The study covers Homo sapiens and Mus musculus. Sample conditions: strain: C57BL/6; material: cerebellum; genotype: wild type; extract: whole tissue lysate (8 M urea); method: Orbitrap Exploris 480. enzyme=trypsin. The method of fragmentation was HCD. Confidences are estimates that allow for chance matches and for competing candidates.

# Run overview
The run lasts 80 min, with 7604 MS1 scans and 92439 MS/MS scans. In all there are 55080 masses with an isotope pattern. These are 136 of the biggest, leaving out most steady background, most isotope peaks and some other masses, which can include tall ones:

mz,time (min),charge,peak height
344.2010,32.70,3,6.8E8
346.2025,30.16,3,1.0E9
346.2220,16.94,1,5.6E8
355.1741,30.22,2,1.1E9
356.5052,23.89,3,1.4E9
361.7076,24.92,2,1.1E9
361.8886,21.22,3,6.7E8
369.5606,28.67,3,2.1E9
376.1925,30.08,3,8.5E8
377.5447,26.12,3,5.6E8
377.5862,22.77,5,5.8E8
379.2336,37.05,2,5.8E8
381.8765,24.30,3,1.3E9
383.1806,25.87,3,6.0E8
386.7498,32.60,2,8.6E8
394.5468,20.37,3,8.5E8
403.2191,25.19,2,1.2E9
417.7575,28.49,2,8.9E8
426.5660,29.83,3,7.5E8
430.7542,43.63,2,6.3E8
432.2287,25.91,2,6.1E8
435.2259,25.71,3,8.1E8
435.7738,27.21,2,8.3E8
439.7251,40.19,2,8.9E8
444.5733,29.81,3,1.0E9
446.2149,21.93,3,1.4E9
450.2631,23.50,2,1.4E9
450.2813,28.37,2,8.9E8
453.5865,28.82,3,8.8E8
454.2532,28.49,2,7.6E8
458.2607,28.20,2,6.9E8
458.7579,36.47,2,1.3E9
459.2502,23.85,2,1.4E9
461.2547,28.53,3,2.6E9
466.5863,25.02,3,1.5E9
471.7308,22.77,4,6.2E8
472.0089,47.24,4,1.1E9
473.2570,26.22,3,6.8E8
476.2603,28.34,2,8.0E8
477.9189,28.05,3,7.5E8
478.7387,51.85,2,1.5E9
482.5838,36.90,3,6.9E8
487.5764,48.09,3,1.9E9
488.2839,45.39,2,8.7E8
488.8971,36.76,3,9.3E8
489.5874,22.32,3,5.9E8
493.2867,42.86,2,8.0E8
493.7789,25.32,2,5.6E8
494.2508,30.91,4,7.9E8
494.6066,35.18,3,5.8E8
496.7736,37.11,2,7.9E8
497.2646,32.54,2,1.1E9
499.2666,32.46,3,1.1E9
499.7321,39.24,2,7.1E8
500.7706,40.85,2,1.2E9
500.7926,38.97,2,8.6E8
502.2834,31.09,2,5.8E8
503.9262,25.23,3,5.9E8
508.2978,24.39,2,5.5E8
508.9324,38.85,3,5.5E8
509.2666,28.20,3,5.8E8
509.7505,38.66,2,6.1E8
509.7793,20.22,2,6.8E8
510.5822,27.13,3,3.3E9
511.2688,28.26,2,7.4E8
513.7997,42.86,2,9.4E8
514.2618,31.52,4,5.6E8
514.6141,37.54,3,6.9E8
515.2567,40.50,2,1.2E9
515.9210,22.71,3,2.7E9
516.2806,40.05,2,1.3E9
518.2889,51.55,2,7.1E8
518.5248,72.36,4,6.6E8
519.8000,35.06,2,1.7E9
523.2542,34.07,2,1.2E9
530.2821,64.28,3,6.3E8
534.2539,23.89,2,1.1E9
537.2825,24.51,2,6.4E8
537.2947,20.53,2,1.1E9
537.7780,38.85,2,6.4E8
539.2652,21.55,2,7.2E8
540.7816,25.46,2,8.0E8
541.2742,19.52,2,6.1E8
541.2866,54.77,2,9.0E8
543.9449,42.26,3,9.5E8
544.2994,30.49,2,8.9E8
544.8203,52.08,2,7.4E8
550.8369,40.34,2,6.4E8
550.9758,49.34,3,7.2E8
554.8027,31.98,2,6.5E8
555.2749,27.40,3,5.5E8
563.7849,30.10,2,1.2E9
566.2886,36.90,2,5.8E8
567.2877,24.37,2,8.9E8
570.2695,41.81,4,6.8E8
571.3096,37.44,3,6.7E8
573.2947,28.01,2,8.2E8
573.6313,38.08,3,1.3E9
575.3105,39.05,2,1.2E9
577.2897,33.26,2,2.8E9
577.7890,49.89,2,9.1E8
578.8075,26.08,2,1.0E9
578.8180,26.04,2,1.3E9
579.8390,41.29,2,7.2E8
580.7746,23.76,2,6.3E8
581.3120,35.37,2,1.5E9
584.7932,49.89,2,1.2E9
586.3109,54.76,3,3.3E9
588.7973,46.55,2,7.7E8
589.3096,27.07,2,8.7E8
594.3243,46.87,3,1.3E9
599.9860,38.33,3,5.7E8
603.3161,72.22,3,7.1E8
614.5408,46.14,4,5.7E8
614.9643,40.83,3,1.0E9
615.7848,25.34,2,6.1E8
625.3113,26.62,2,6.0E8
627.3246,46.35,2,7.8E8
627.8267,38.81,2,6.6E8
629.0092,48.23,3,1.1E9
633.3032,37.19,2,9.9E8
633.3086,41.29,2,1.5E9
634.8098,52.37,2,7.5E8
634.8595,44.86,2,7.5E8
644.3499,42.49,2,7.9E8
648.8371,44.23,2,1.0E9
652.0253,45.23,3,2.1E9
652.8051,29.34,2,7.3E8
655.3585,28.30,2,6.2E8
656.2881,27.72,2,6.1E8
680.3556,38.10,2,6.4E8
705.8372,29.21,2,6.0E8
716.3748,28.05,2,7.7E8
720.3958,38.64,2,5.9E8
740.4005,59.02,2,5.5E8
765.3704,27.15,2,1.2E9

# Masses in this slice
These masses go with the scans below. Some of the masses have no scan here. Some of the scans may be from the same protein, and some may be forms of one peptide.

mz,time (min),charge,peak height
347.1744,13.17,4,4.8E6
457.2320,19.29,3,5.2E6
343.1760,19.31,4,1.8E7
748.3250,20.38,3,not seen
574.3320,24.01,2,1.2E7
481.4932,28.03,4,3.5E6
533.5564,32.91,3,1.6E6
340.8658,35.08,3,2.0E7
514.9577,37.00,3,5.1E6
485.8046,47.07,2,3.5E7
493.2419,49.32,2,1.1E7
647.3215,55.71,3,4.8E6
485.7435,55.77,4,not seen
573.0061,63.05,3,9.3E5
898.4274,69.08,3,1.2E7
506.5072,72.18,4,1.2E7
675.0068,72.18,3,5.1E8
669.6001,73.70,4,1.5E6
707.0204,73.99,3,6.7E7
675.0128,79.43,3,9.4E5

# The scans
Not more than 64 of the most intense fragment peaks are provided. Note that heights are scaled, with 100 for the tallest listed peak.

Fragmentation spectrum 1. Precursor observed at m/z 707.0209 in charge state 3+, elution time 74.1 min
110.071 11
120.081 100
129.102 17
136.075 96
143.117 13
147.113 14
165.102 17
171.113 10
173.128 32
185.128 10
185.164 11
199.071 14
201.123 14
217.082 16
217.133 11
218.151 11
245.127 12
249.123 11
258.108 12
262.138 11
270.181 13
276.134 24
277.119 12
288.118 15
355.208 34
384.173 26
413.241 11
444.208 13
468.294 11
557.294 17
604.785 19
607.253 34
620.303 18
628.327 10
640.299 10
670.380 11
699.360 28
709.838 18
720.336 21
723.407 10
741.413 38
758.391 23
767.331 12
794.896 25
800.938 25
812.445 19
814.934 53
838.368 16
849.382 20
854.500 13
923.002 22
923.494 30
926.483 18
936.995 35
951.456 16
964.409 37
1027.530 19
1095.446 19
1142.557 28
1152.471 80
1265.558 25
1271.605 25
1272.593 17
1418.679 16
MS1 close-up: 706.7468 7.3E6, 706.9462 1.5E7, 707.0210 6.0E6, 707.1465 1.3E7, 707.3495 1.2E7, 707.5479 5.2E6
Ranked matches:
#1 SLQDIIAILGMDELSEEDK: 0.99
Source protein: ATP synthase F(1) complex catalytic subunit beta, mitochondrial (Atp5f1b, P56480)
Peak annotations: 147.113 (y(1)), 262.138 (y(2)), 607.253 (y(5)), 720.336 (y(6)), 849.382 (y(7)), 964.409 (y(8)), 1095.446 (y(9)), 1152.471 (y(10)), 1265.558 (y(11)), 201.123 (b(2)), 444.208 (b(4)), 557.294 (b(5)), 670.380 (b(6)), 741.413 (b(7)), 854.500 (b(8)), 129.102 (y(1)-H2O), 951.456 (y(17)-NH3^2), 723.407 (b(7)-H2O), 173.128 (a(2)), 413.241 (internal DIIA)

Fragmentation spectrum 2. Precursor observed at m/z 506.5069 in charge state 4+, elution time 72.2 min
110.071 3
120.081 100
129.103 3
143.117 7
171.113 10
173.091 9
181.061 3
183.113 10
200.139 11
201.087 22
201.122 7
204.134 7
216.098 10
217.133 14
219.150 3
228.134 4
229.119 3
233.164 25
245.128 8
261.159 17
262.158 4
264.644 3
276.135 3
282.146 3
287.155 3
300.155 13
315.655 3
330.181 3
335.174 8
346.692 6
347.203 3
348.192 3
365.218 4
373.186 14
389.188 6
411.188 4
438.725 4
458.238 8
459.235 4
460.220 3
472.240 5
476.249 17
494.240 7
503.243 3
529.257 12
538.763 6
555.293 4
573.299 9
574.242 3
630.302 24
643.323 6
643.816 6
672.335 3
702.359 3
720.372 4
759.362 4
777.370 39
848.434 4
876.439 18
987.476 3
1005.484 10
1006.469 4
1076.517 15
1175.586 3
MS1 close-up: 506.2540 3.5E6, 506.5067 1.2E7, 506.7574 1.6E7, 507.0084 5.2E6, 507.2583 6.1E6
Ranked matches:
#1 FLSQPFQVAEVFTGHMGK: 0.99
Source protein: ATP synthase F(1) complex catalytic subunit beta, mitochondrial (Atp5f1b, P56480)
Peak annotations: 204.134 (y(2)), 335.174 (y(3)), 529.257 (y(5)), 630.302 (y(6)), 315.655 (y(6)^2), 777.370 (y(7)), 389.188 (y(7)^2), 876.439 (y(8)), 438.725 (y(8)^2), 1005.484 (y(9)), 503.243 (y(9)^2), 1076.517 (y(10)), 538.763 (y(10)^2), 1175.586 (y(11)), 261.159 (b(2)), 348.192 (b(3)), 476.249 (b(4)), 573.299 (b(5)), 720.372 (b(6)), 848.434 (b(7)), 129.103 (y(1)-H2O), 759.362 (y(7)-H2O), 987.476 (y(9)-H2O), 494.240 (y(9)-H2O^2), 643.323 (y(12)-H2O^2), 643.816 (y(12)-NH3^2), 330.181 (b(3)-H2O), 458.238 (b(4)-H2O), 555.293 (b(5)-H2O), 702.359 (b(6)-H2O), 233.164 (a(2)), 143.117 (internal VA-CO), 171.113 (internal VA), 173.091 (internal AE-CO), 183.113 (internal LS-H2O), 200.139 (internal QV-CO), 201.087 (internal AE), 201.122 (internal LS), 216.098 (internal SQ), 217.133 (internal PF-CO), 228.134 (internal QV), 229.119 (internal EV), 245.128 (internal PF), 276.135 (internal FQ), 282.146 (internal VAE-H2O), 300.155 (internal VAE), 373.186 (internal QPF), 460.220 (internal SQPF), 672.335 (internal PFQVAE), 110.071 (H immonium), 120.081 (F immonium)

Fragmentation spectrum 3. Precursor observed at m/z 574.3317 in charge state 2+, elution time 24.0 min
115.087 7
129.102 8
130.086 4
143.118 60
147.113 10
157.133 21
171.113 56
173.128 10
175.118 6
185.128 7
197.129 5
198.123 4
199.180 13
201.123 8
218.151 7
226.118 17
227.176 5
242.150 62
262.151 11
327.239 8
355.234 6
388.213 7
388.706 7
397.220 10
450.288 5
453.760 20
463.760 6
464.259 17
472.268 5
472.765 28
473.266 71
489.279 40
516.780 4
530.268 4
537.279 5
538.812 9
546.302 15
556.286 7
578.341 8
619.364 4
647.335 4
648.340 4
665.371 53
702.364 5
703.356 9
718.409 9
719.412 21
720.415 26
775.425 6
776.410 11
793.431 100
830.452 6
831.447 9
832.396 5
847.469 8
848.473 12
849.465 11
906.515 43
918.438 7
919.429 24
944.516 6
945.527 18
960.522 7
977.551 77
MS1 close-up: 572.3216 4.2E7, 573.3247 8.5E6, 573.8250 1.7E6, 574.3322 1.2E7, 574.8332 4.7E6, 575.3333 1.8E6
Ranked matches:
#1 AVAIQSQFRK: 0.99
Source protein: Calmodulin regulator protein PCP4 (Pcp4, P63054)
Peak annotations: 147.113 (y(1)), 578.341 (y(4)), 665.371 (y(5)), 793.431 (y(6)), 397.220 (y(6)^2), 906.515 (y(7)), 453.760 (y(7)^2), 977.551 (y(8)), 489.279 (y(8)^2), 538.812 (y(9)^2), 171.113 (b(2)), 242.150 (b(3)), 355.234 (b(4)), 129.102 (y(1)-H2O), 130.086 (y(1)-NH3), 648.340 (y(5)-NH3), 775.425 (y(6)-H2O), 776.410 (y(6)-NH3), 388.213 (y(6)-H2O^2), 388.706 (y(6)-NH3^2), 960.522 (y(8)-NH3), 143.118 (a(2)), 327.239 (a(4)), 157.133 (internal AI-CO), 185.128 (internal AI)

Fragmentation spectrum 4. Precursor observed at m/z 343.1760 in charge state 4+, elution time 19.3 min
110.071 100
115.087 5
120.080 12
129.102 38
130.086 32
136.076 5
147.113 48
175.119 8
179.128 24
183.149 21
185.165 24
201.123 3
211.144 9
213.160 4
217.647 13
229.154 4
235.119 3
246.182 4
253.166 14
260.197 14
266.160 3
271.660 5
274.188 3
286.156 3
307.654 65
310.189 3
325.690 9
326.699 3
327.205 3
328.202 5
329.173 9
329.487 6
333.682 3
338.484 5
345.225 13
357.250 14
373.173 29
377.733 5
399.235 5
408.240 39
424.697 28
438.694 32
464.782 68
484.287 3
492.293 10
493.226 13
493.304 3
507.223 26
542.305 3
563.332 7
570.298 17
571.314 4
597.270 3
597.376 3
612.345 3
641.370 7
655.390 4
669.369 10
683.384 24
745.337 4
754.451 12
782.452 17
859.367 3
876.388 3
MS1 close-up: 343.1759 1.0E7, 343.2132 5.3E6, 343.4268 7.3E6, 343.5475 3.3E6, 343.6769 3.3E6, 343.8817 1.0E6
Ranked matches:
#1 RRGEDMMHPLK: 0.99
Source protein: DnaJ homolog subfamily A member 2 (Dnaja2, Q9QYJ0)
Peak annotations: 147.113 (y(1)), 260.197 (y(2)), 357.250 (y(3)), 179.128 (y(3)^2), 307.654 (b(5)^2), 745.337 (b(6)), 373.173 (b(6)^2), 876.388 (b(7)), 438.694 (b(7)^2), 507.223 (b(8)^2), 338.484 (b(8)^3), 129.102 (y(1)-H2O), 130.086 (y(1)-NH3), 597.270 (b(5)-NH3), 183.149 (internal PL-CO), 211.144 (internal PL), 235.119 (internal HP), 110.071 (H immonium)

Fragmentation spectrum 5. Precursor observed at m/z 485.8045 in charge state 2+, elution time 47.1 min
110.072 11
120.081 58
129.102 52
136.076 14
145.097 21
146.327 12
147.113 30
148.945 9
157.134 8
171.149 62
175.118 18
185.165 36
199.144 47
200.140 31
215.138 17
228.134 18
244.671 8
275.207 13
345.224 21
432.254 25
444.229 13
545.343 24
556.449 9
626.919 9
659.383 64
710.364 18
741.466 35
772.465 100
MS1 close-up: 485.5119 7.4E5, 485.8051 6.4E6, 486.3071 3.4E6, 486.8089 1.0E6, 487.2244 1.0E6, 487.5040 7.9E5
Ranked matches:
#1 VVINISGLR: 0.99
Source protein: Potassium voltage-gated channel subfamily A member 1 (Kcna1, P16388) (or a close relative)
Peak annotations: 175.118 (y(1)), 345.224 (y(3)), 432.254 (y(4)), 545.343 (y(5)), 659.383 (y(6)), 772.465 (y(7)), 199.144 (b(2)), 171.149 (a(2)), 200.140 (internal IN-CO), 228.134 (internal IN)

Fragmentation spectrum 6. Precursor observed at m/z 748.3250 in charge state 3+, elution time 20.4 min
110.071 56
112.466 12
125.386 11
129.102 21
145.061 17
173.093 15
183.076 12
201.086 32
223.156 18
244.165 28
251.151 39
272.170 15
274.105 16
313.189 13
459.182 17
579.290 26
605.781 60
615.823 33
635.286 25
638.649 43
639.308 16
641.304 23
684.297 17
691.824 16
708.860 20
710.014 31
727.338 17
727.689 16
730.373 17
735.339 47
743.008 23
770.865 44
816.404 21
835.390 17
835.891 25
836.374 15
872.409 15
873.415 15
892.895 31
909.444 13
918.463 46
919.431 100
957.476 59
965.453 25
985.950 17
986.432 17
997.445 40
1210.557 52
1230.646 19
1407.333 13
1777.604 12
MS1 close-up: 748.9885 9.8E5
Ranked matches:
#1 SGENADEASTAPGHPQDGSYPR: 0.99
Source protein: Potassium voltage-gated channel subfamily A member 1 (Kcna1, P16388)
Peak annotations: 272.170 (y(2)), 579.290 (y(5)), 919.431 (y(8)), 1210.557 (y(11)), 605.781 (y(11)^2), 641.304 (y(12)^2), 691.824 (y(13)^2), 735.339 (y(14)^2), 770.865 (y(15)^2), 835.390 (y(16)^2), 892.895 (y(17)^2), 145.061 (b(2)), 274.105 (b(3)), 459.182 (b(5)), 110.071 (H immonium), 835.891 (y(16)^2+i)

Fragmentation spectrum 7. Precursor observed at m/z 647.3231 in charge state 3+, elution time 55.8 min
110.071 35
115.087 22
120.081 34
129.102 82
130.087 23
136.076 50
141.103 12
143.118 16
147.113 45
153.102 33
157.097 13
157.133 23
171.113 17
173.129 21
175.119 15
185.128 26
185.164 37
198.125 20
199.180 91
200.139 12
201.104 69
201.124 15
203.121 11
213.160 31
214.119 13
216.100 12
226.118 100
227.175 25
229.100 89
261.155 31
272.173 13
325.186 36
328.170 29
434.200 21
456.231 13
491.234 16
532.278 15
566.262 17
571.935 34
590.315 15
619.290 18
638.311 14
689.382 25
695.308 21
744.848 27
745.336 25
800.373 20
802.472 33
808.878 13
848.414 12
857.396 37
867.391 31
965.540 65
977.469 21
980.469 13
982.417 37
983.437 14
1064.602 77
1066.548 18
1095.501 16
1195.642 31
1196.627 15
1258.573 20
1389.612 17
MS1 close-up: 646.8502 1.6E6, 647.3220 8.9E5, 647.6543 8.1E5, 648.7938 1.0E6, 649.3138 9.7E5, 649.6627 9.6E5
Ranked matches:
#1 LLPQVMYLDGYDRDNK: 0.99
Source protein: Acidic leucine-rich nuclear phosphoprotein 32 family member A (Anp32a, O35381)
Peak annotations: 147.113 (y(1)), 261.155 (y(2)), 532.278 (y(4)), 867.391 (y(7)), 434.200 (y(7)^2), 982.417 (y(8)), 1095.501 (y(9)), 1258.573 (y(10)), 1389.612 (y(11)), 695.308 (y(11)^2), 744.848 (y(12)^2), 808.878 (y(13)^2), 857.396 (y(14)^2), 571.935 (y(14)^3), 227.175 (b(2)), 129.102 (y(1)-H2O), 130.087 (y(1)-NH3), 800.373 (y(13)-NH3^2), 199.180 (a(2)), 325.186 (internal PQV), 456.231 (internal PQVM), 619.290 (internal PQVMY), 136.076 (Y immonium)

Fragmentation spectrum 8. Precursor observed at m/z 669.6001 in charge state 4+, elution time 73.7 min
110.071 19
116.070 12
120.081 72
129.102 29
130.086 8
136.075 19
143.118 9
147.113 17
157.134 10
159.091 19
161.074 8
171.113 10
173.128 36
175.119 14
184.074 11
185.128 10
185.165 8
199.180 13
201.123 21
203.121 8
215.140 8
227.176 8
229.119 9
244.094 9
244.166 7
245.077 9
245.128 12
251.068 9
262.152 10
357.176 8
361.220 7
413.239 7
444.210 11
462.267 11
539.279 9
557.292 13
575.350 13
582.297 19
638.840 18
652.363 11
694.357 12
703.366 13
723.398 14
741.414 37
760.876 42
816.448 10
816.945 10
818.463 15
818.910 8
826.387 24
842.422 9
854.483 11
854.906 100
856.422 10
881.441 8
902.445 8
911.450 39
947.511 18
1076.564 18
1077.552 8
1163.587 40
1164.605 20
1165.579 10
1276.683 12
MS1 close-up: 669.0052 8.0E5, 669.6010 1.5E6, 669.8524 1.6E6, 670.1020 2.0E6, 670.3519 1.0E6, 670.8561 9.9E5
Relative to scan 1, the neutral mass is about 556.33 Da heavier. Recurring here: scan 1's b(2), b(4), b(5) and b(7). Shifted by that mass: that scan's y(2) to 818.463 (y(7) here), y(5) to 1163.587 (y(10) here), y(6) to 1276.683 (y(11) here).
Ranked matches:
#1 SLQDIIAILGMDELSEEDKLTVSR: 0.99
Source protein: ATP synthase F(1) complex catalytic subunit beta, mitochondrial (Atp5f1b, P56480)
Peak annotations: 175.119 (y(1)), 262.152 (y(2)), 361.220 (y(3)), 462.267 (y(4)), 575.350 (y(5)), 818.463 (y(7)), 947.511 (y(8)), 1076.564 (y(9)), 1163.587 (y(10)), 582.297 (y(10)^2), 1276.683 (y(11)), 638.840 (y(11)^2), 703.366 (y(12)^2), 760.876 (y(13)^2), 826.387 (y(14)^2), 854.906 (y(15)^2), 911.450 (y(16)^2), 201.123 (b(2)), 444.210 (b(4)), 557.292 (b(5)), 741.414 (b(7)), 245.128 (y(2)-NH3), 694.357 (y(12)-H2O^2), 902.445 (y(16)-H2O^2), 1165.579 (y(21)-NH3^2), 539.279 (b(5)-H2O), 652.363 (b(6)-H2O), 723.398 (b(7)-H2O), 173.128 (a(2)), 143.118 (internal LG-CO), 157.134 (internal IA-CO), 171.113 (internal LG), 185.128 (internal IA), 199.180 (internal II-CO), 215.140 (internal LT), 227.176 (internal II), 229.119 (internal DI), 244.094 (internal QD), 245.077 (internal DE), 357.176 (internal LQD), 413.239 (internal DIIA)

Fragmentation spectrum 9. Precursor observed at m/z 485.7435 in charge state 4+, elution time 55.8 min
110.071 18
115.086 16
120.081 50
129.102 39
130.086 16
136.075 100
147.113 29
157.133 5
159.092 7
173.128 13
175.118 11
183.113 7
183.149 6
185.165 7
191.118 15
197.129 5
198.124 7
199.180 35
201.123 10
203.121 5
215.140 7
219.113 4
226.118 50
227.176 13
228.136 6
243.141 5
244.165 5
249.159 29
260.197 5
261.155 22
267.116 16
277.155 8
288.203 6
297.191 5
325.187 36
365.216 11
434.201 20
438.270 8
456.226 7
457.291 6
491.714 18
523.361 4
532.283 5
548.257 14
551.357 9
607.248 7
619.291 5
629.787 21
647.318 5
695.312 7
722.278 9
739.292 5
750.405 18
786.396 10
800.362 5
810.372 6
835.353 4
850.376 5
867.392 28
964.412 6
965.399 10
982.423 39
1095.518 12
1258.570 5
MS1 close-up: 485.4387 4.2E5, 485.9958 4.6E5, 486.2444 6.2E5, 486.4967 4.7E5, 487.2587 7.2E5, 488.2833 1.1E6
The same neutral mass as scan 7, at another charge and at about the same time. Recurring here: scan 7's y(2), y(4), y(7), y(7)^2, y(8), y(9), y(10) and y(11)^2.
Ranked matches:
#1 LLPQVMYLDGYDRDNK: 0.99
Source protein: Acidic leucine-rich nuclear phosphoprotein 32 family member A (Anp32a, O35381)
Peak annotations: 147.113 (y(1)), 261.155 (y(2)), 532.283 (y(4)), 647.318 (y(5)), 810.372 (y(6)), 867.392 (y(7)), 434.201 (y(7)^2), 982.423 (y(8)), 491.714 (y(8)^2), 1095.518 (y(9)), 548.257 (y(9)^2), 1258.570 (y(10)), 629.787 (y(10)^2), 695.312 (y(11)^2), 227.176 (b(2)), 551.357 (b(5)), 129.102 (y(1)-H2O), 130.086 (y(1)-NH3), 850.376 (y(7)-NH3), 964.412 (y(8)-H2O), 965.399 (y(8)-NH3), 800.362 (y(13)-NH3^2), 199.180 (a(2)), 523.361 (a(5)), 198.124 (internal PQ-CO), 226.118 (internal PQ), 228.136 (internal QV), 249.159 (internal YL-CO), 277.155 (internal YL), 325.187 (internal PQV), 438.270 (internal LPQV), 456.226 (internal PQVM), 619.291 (internal PQVMY), 136.075 (Y immonium)

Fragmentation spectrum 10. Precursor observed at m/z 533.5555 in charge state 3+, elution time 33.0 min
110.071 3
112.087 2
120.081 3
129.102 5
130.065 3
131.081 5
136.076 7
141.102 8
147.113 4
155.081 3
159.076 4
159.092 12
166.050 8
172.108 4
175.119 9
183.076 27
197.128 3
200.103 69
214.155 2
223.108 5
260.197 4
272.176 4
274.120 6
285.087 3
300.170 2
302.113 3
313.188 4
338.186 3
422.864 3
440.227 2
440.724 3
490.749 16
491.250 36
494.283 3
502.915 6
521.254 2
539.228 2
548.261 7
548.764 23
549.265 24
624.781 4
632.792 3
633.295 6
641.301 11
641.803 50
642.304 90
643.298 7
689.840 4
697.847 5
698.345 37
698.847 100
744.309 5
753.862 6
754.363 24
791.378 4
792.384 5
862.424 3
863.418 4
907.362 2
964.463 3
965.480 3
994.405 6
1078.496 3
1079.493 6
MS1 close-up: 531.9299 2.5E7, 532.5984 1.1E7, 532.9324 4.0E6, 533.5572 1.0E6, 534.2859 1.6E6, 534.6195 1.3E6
Ranked matches:
#1 ASADLM(ox)SYCEEHAR: 0.65
Source protein: Guanine nucleotide-binding protein G(I)/G(S)/G(O) subunit gamma-12 (Gng12, Q9DAS9), if the peptide is right
Peak annotations: 175.119 (y(1)), 641.301 (y(5)), 744.309 (y(6)), 994.405 (y(8)), 159.076 (b(2)), 131.081 (a(2)), 110.071 (H immonium), 112.087 (R-NH3 immonium), 136.076 (Y immonium)

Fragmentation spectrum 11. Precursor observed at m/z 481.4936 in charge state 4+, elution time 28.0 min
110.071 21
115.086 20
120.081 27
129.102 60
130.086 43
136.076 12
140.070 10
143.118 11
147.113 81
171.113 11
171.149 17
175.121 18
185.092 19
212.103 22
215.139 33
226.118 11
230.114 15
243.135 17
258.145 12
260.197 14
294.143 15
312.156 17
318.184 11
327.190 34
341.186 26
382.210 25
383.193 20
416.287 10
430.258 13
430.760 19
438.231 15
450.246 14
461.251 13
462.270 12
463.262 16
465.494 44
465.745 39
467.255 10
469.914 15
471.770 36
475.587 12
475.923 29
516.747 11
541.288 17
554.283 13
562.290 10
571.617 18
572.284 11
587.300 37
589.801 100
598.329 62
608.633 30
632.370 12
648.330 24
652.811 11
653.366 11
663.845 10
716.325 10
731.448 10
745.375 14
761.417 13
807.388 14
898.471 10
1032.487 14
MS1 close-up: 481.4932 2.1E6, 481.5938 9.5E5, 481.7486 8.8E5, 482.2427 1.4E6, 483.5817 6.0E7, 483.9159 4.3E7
Ranked matches:
#1 VVRGEGM(ox)PQYRNPFEK: 0.90
Source protein: DnaJ homolog subfamily A member 2 (Dnaja2, Q9QYJ0)
Peak annotations: 147.113 (y(1)), 589.801 (y(9)^2), 608.633 (y(15)^3), 598.329 (b(6)), 129.102 (y(1)-H2O), 130.086 (y(1)-NH3), 258.145 (y(2)-H2O), 171.149 (a(2)), 465.494 (parent-CH4SO^4), 120.081 (F immonium), 136.076 (Y immonium), 465.745 (parent-CH4SO^4+i)

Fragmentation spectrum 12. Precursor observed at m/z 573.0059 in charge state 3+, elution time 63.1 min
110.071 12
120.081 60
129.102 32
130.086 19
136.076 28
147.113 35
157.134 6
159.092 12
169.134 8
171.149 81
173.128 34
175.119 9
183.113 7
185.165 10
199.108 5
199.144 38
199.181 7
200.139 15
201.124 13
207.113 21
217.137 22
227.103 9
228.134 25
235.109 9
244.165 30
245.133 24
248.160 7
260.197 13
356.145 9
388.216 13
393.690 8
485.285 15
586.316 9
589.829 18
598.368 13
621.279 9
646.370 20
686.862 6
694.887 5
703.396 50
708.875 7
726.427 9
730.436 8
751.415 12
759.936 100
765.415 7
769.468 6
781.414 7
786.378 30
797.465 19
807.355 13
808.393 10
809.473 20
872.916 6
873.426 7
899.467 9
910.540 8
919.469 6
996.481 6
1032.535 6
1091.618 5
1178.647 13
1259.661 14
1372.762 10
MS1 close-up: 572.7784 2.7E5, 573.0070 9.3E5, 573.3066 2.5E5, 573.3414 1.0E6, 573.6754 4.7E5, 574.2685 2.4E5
Compared with scan 5, this peptide measures about 746.40 Da heavier. The peaks in common include scan 5's b(2). Moved by the same mass: that scan's y(3) to 1091.618 (y(9) here), y(4) to 1178.647 (y(10) here).
Ranked matches:
#1 VVINISGLRFETQLK: 0.99
Source protein: Potassium voltage-gated channel subfamily A member 1 (Kcna1, P16388) (or a close relative)
Peak annotations: 147.113 (y(1)), 260.197 (y(2)), 765.415 (y(6)), 1091.618 (y(9)), 1178.647 (y(10)), 589.829 (y(10)^2), 646.370 (y(11)^2), 703.396 (y(12)^2), 759.936 (y(13)^2), 809.473 (y(14)^2), 199.144 (b(2)), 129.102 (y(1)-H2O), 130.086 (y(1)-NH3), 694.887 (y(12)-NH3^2), 751.415 (y(13)-NH3^2), 171.149 (a(2)), 173.128 (internal IS-CO), 183.113 (internal IS-H2O), 200.139 (internal IN-CO), 201.124 (internal IS), 228.134 (internal IN), 120.081 (F immonium)

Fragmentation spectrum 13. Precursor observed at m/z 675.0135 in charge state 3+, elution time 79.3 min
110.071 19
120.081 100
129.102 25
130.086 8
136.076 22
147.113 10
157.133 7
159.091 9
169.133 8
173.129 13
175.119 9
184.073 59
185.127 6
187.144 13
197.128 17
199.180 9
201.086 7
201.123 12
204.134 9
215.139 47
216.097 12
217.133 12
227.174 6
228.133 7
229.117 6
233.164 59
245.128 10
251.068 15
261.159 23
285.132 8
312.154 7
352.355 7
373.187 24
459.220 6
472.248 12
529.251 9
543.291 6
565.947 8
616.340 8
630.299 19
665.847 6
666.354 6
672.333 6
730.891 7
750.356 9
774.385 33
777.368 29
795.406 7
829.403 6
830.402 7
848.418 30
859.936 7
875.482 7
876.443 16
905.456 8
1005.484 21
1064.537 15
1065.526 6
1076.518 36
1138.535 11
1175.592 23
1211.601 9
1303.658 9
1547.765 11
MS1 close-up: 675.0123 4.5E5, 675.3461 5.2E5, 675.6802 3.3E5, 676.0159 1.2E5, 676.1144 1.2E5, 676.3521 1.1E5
The same neutral mass as scan 2, in a different charge state, but 7 min later. Shared peaks include that scan's y(2), y(5), y(6), y(7), y(8), y(9), y(10) and y(11).
Ranked matches:
#1 FLSQPFQVAEVFTGHMGK: 0.90
Source protein: ATP synthase F(1) complex catalytic subunit beta, mitochondrial (Atp5f1b, P56480)
Peak annotations: 147.113 (y(1)), 204.134 (y(2)), 529.251 (y(5)), 630.299 (y(6)), 777.368 (y(7)), 876.443 (y(8)), 1005.484 (y(9)), 1076.518 (y(10)), 1175.592 (y(11)), 1303.658 (y(12)), 1547.765 (y(14)), 774.385 (y(14)^2), 261.159 (b(2)), 848.418 (b(7)), 129.102 (y(1)-H2O), 130.086 (y(1)-NH3), 829.403 (y(15)-H2O^2), 459.220 (b(4)-NH3), 233.164 (a(2)), 173.129 (internal LS-CO), 201.086 (internal AE), 201.123 (internal LS), 216.097 (internal SQ), 217.133 (internal PF-CO), 228.133 (internal QV), 229.117 (internal EV), 245.128 (internal PF), 373.187 (internal QPF), 543.291 (internal PFQVA), 672.333 (internal PFQVAE), 110.071 (H immonium), 120.081 (F immonium)

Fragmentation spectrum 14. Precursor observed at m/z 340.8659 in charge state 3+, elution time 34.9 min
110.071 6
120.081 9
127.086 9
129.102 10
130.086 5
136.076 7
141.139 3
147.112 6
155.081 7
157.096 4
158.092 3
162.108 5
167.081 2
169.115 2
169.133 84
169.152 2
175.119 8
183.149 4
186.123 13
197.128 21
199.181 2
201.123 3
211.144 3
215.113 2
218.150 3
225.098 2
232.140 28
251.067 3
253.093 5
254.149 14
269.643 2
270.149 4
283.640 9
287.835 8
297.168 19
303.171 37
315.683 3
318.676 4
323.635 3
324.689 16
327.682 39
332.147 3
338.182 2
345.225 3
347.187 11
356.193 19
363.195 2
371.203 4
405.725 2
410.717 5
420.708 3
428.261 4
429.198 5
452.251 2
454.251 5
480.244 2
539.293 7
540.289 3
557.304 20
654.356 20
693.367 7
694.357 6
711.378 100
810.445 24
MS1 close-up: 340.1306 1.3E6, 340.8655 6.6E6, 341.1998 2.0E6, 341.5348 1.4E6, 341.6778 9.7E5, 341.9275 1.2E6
Ranked matches:
#1 IPVGPET(-h2o)LGR: 0.80
#2 IPVGPE(-h2o)TLGR: 0.10
The doubt is over which residue is modified.
Source protein: ATP synthase F(1) complex catalytic subunit beta, mitochondrial (Atp5f1b, P56480)
Peak annotations, taking the likeliest candidate: 175.119 (y(1)), 232.140 (y(2)), 345.225 (y(3)), 428.261 (y(4)), 557.304 (y(5)), 654.356 (y(6)), 327.682 (y(6)^2), 711.378 (y(7)), 356.193 (y(7)^2), 810.445 (y(8)), 405.725 (y(8)^2), 454.251 (y(9)^2), 303.171 (y(9)^3), 211.144 (b(2)), 158.092 (y(1)-NH3), 215.113 (y(2)-NH3), 539.293 (y(5)-H2O), 270.149 (y(5)-H2O^2), 318.676 (y(6)-H2O^2), 693.367 (y(7)-H2O), 694.357 (y(7)-NH3), 347.187 (y(7)-H2O^2), 183.149 (a(2)), 127.086 (internal GP-CO), 129.102 (internal VG-CO), 155.081 (internal GP), 157.096 (internal VG), 169.133 (internal PV-CO), 197.128 (internal PV), 254.149 (internal PVG), 480.244 (internal PVGPE)

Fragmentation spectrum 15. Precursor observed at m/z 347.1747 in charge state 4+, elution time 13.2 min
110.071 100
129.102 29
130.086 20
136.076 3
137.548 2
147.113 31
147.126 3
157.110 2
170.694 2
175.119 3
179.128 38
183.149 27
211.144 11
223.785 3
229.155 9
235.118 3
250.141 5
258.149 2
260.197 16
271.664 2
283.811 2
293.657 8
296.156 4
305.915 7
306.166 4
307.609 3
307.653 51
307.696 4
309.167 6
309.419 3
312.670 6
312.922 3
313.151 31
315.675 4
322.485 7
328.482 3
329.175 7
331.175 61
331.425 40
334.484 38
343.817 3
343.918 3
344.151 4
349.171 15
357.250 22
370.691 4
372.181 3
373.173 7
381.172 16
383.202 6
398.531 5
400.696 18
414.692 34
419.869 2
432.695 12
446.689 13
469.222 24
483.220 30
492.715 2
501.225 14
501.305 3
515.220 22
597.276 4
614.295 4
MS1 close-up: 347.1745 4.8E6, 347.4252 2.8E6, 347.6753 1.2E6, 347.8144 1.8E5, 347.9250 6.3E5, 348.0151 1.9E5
Against scan 4, this peptide measures about 15.99 Da heavier. Recurring here: that scan's b(5)^2, y(1), y(2), y(3) and y(3)^2. Moved by the same mass, divided by the ion's charge: that scan's b(6)^2 to 381.172, b(7)^2 to 446.689, b(8)^2 to 515.220, b(8)^3 to 343.817.
Ranked matches:
#1 RRGEDM(ox)MHPLK: 0.50
#2 RRGEDMM(ox)HPLK: 0.45
The doubt is over which residue is modified.
Source protein: DnaJ homolog subfamily A member 2 (Dnaja2, Q9QYJ0)
Peak annotations, taking the likeliest candidate: 147.113 (y(1)), 260.197 (y(2)), 357.250 (y(3)), 179.128 (y(3)^2), 157.110 (b(2)^2), 250.141 (b(4)^2), 614.295 (b(5)), 307.653 (b(5)^2), 381.172 (b(6)^2), 446.689 (b(7)^2), 515.220 (b(8)^2), 343.817 (b(8)^3), 129.102 (y(1)-H2O), 130.086 (y(1)-NH3), 597.276 (b(5)-NH3), 331.175 (parent-CH4SO^4), 110.071 (H immonium), 331.425 (parent-CH4SO^4+i), 344.151 (b(8)^3+i)

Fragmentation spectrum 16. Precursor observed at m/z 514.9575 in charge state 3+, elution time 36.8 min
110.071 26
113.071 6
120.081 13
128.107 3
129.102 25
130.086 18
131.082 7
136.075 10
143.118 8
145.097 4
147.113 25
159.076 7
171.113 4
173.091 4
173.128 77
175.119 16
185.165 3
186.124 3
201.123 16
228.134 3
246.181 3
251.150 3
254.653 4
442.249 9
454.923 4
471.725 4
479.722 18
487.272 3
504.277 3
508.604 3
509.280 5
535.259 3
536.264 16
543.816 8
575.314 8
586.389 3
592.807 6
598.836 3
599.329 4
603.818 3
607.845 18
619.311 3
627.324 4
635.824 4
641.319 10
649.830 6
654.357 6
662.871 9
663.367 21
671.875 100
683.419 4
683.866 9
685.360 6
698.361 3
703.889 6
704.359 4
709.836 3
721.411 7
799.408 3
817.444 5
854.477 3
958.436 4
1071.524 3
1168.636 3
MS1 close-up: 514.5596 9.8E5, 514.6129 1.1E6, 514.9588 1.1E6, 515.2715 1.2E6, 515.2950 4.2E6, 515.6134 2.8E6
Ranked matches:
#1 TVQQLRLEASIER: 0.99
Source protein: Guanine nucleotide-binding protein G(I)/G(S)/G(O) subunit gamma-12 (Gng12, Q9DAS9)
Peak annotations: 175.119 (y(1)), 504.277 (y(4)), 575.314 (y(5)), 704.359 (y(6)), 817.444 (y(7)), 487.272 (y(8)^2), 543.816 (y(9)^2), 607.845 (y(10)^2), 671.875 (y(11)^2), 721.411 (y(12)^2), 201.123 (b(2)), 598.836 (y(10)-H2O^2), 599.329 (y(10)-NH3^2), 662.871 (y(11)-H2O^2), 663.367 (y(11)-NH3^2), 173.128 (a(2)), 509.280 (parent-NH3^3), 131.082 (internal AS-CO), 159.076 (internal AS), 228.134 (internal VQ)

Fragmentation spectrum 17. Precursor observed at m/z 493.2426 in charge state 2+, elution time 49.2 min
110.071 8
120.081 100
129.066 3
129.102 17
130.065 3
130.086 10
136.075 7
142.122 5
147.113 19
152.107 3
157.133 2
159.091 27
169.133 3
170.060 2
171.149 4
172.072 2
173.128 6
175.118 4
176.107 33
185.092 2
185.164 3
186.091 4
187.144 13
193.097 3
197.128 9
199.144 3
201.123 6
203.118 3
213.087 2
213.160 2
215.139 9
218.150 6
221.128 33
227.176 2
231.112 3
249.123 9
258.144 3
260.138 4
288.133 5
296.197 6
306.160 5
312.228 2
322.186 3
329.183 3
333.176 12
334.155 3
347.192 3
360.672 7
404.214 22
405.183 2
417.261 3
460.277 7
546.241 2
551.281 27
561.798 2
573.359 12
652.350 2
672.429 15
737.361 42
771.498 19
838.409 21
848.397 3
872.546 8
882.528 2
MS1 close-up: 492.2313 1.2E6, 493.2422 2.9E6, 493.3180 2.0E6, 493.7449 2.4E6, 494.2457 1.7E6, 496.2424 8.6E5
Ranked matches:
#1 FTWFAGEK: 0.99
Source protein: Glutathione S-transferase Mu 5 (Gstm5, P48774)
Peak annotations: 147.113 (y(1)), 333.176 (y(3)), 404.214 (y(4)), 551.281 (y(5)), 737.361 (y(6)), 838.409 (y(7)), 249.123 (b(2)), 129.102 (y(1)-H2O), 130.086 (y(1)-NH3), 258.144 (y(2)-H2O), 360.672 (y(6)-NH3^2), 231.112 (b(2)-H2O), 221.128 (a(2)), 129.066 (internal AG), 260.138 (internal TW-CO), 288.133 (internal TW), 306.160 (internal WF-CO), 334.155 (internal WF), 120.081 (F immonium), 159.091 (W immonium)

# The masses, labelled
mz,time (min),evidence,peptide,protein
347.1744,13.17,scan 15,RRGEDM(ox)MHPLK (site uncertain),Dnaja2
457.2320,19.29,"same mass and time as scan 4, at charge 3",RRGEDMMHPLK,Dnaja2
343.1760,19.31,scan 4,RRGEDMMHPLK,Dnaja2
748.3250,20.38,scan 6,SGENADEASTAPGHPQDGSYPR,Kcna1
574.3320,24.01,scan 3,AVAIQSQFRK,Pcp4
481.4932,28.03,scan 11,VVRGEGM(ox)PQYRNPFEK,Dnaja2
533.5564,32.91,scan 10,ASADLM(ox)SYCEEHAR (uncertain),"Gng12, if the peptide is right"
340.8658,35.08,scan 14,IPVGPET(-h2o)LGR (site uncertain),Atp5f1b
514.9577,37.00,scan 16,TVQQLRLEASIER,Gng12
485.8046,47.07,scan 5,VVINISGLR,Kcna1 (or a close relative)
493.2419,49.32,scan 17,FTWFAGEK,Gstm5
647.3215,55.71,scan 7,LLPQVMYLDGYDRDNK,Anp32a
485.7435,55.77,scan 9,LLPQVMYLDGYDRDNK,Anp32a
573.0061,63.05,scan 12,VVINISGLRFETQLK,Kcna1 (or a close relative)
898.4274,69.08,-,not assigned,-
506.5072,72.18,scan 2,FLSQPFQVAEVFTGHMGK,Atp5f1b
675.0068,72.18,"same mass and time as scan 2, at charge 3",FLSQPFQVAEVFTGHMGK,Atp5f1b
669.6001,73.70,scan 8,SLQDIIAILGMDELSEEDKLTVSR,Atp5f1b
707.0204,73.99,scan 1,SLQDIIAILGMDELSEEDK,Atp5f1b
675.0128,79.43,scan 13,FLSQPFQVAEVFTGHMGK,Atp5f1b

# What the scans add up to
- Scans 1, 2, 8, 13 and 14: 4 peptides of ATP synthase F(1) complex catalytic subunit beta, mitochondrial (Atp5f1b, P56480). These scans cover residues 134-143, 433-456 and 463-480 of its 529 residues.
- Scans 4, 11 and 15: 2 peptides of DnaJ homolog subfamily A member 2 (Dnaja2, Q9QYJ0). These scans cover residues 111-121 and 311-326 of its 412 residues.
- Scans 5, 6 and 12: 3 peptides of Potassium voltage-gated channel subfamily A member 1 (Kcna1, P16388). These scans cover residues 5-26 and 39-53 of its 495 residues. 2 of the peptides could also come from a close relative.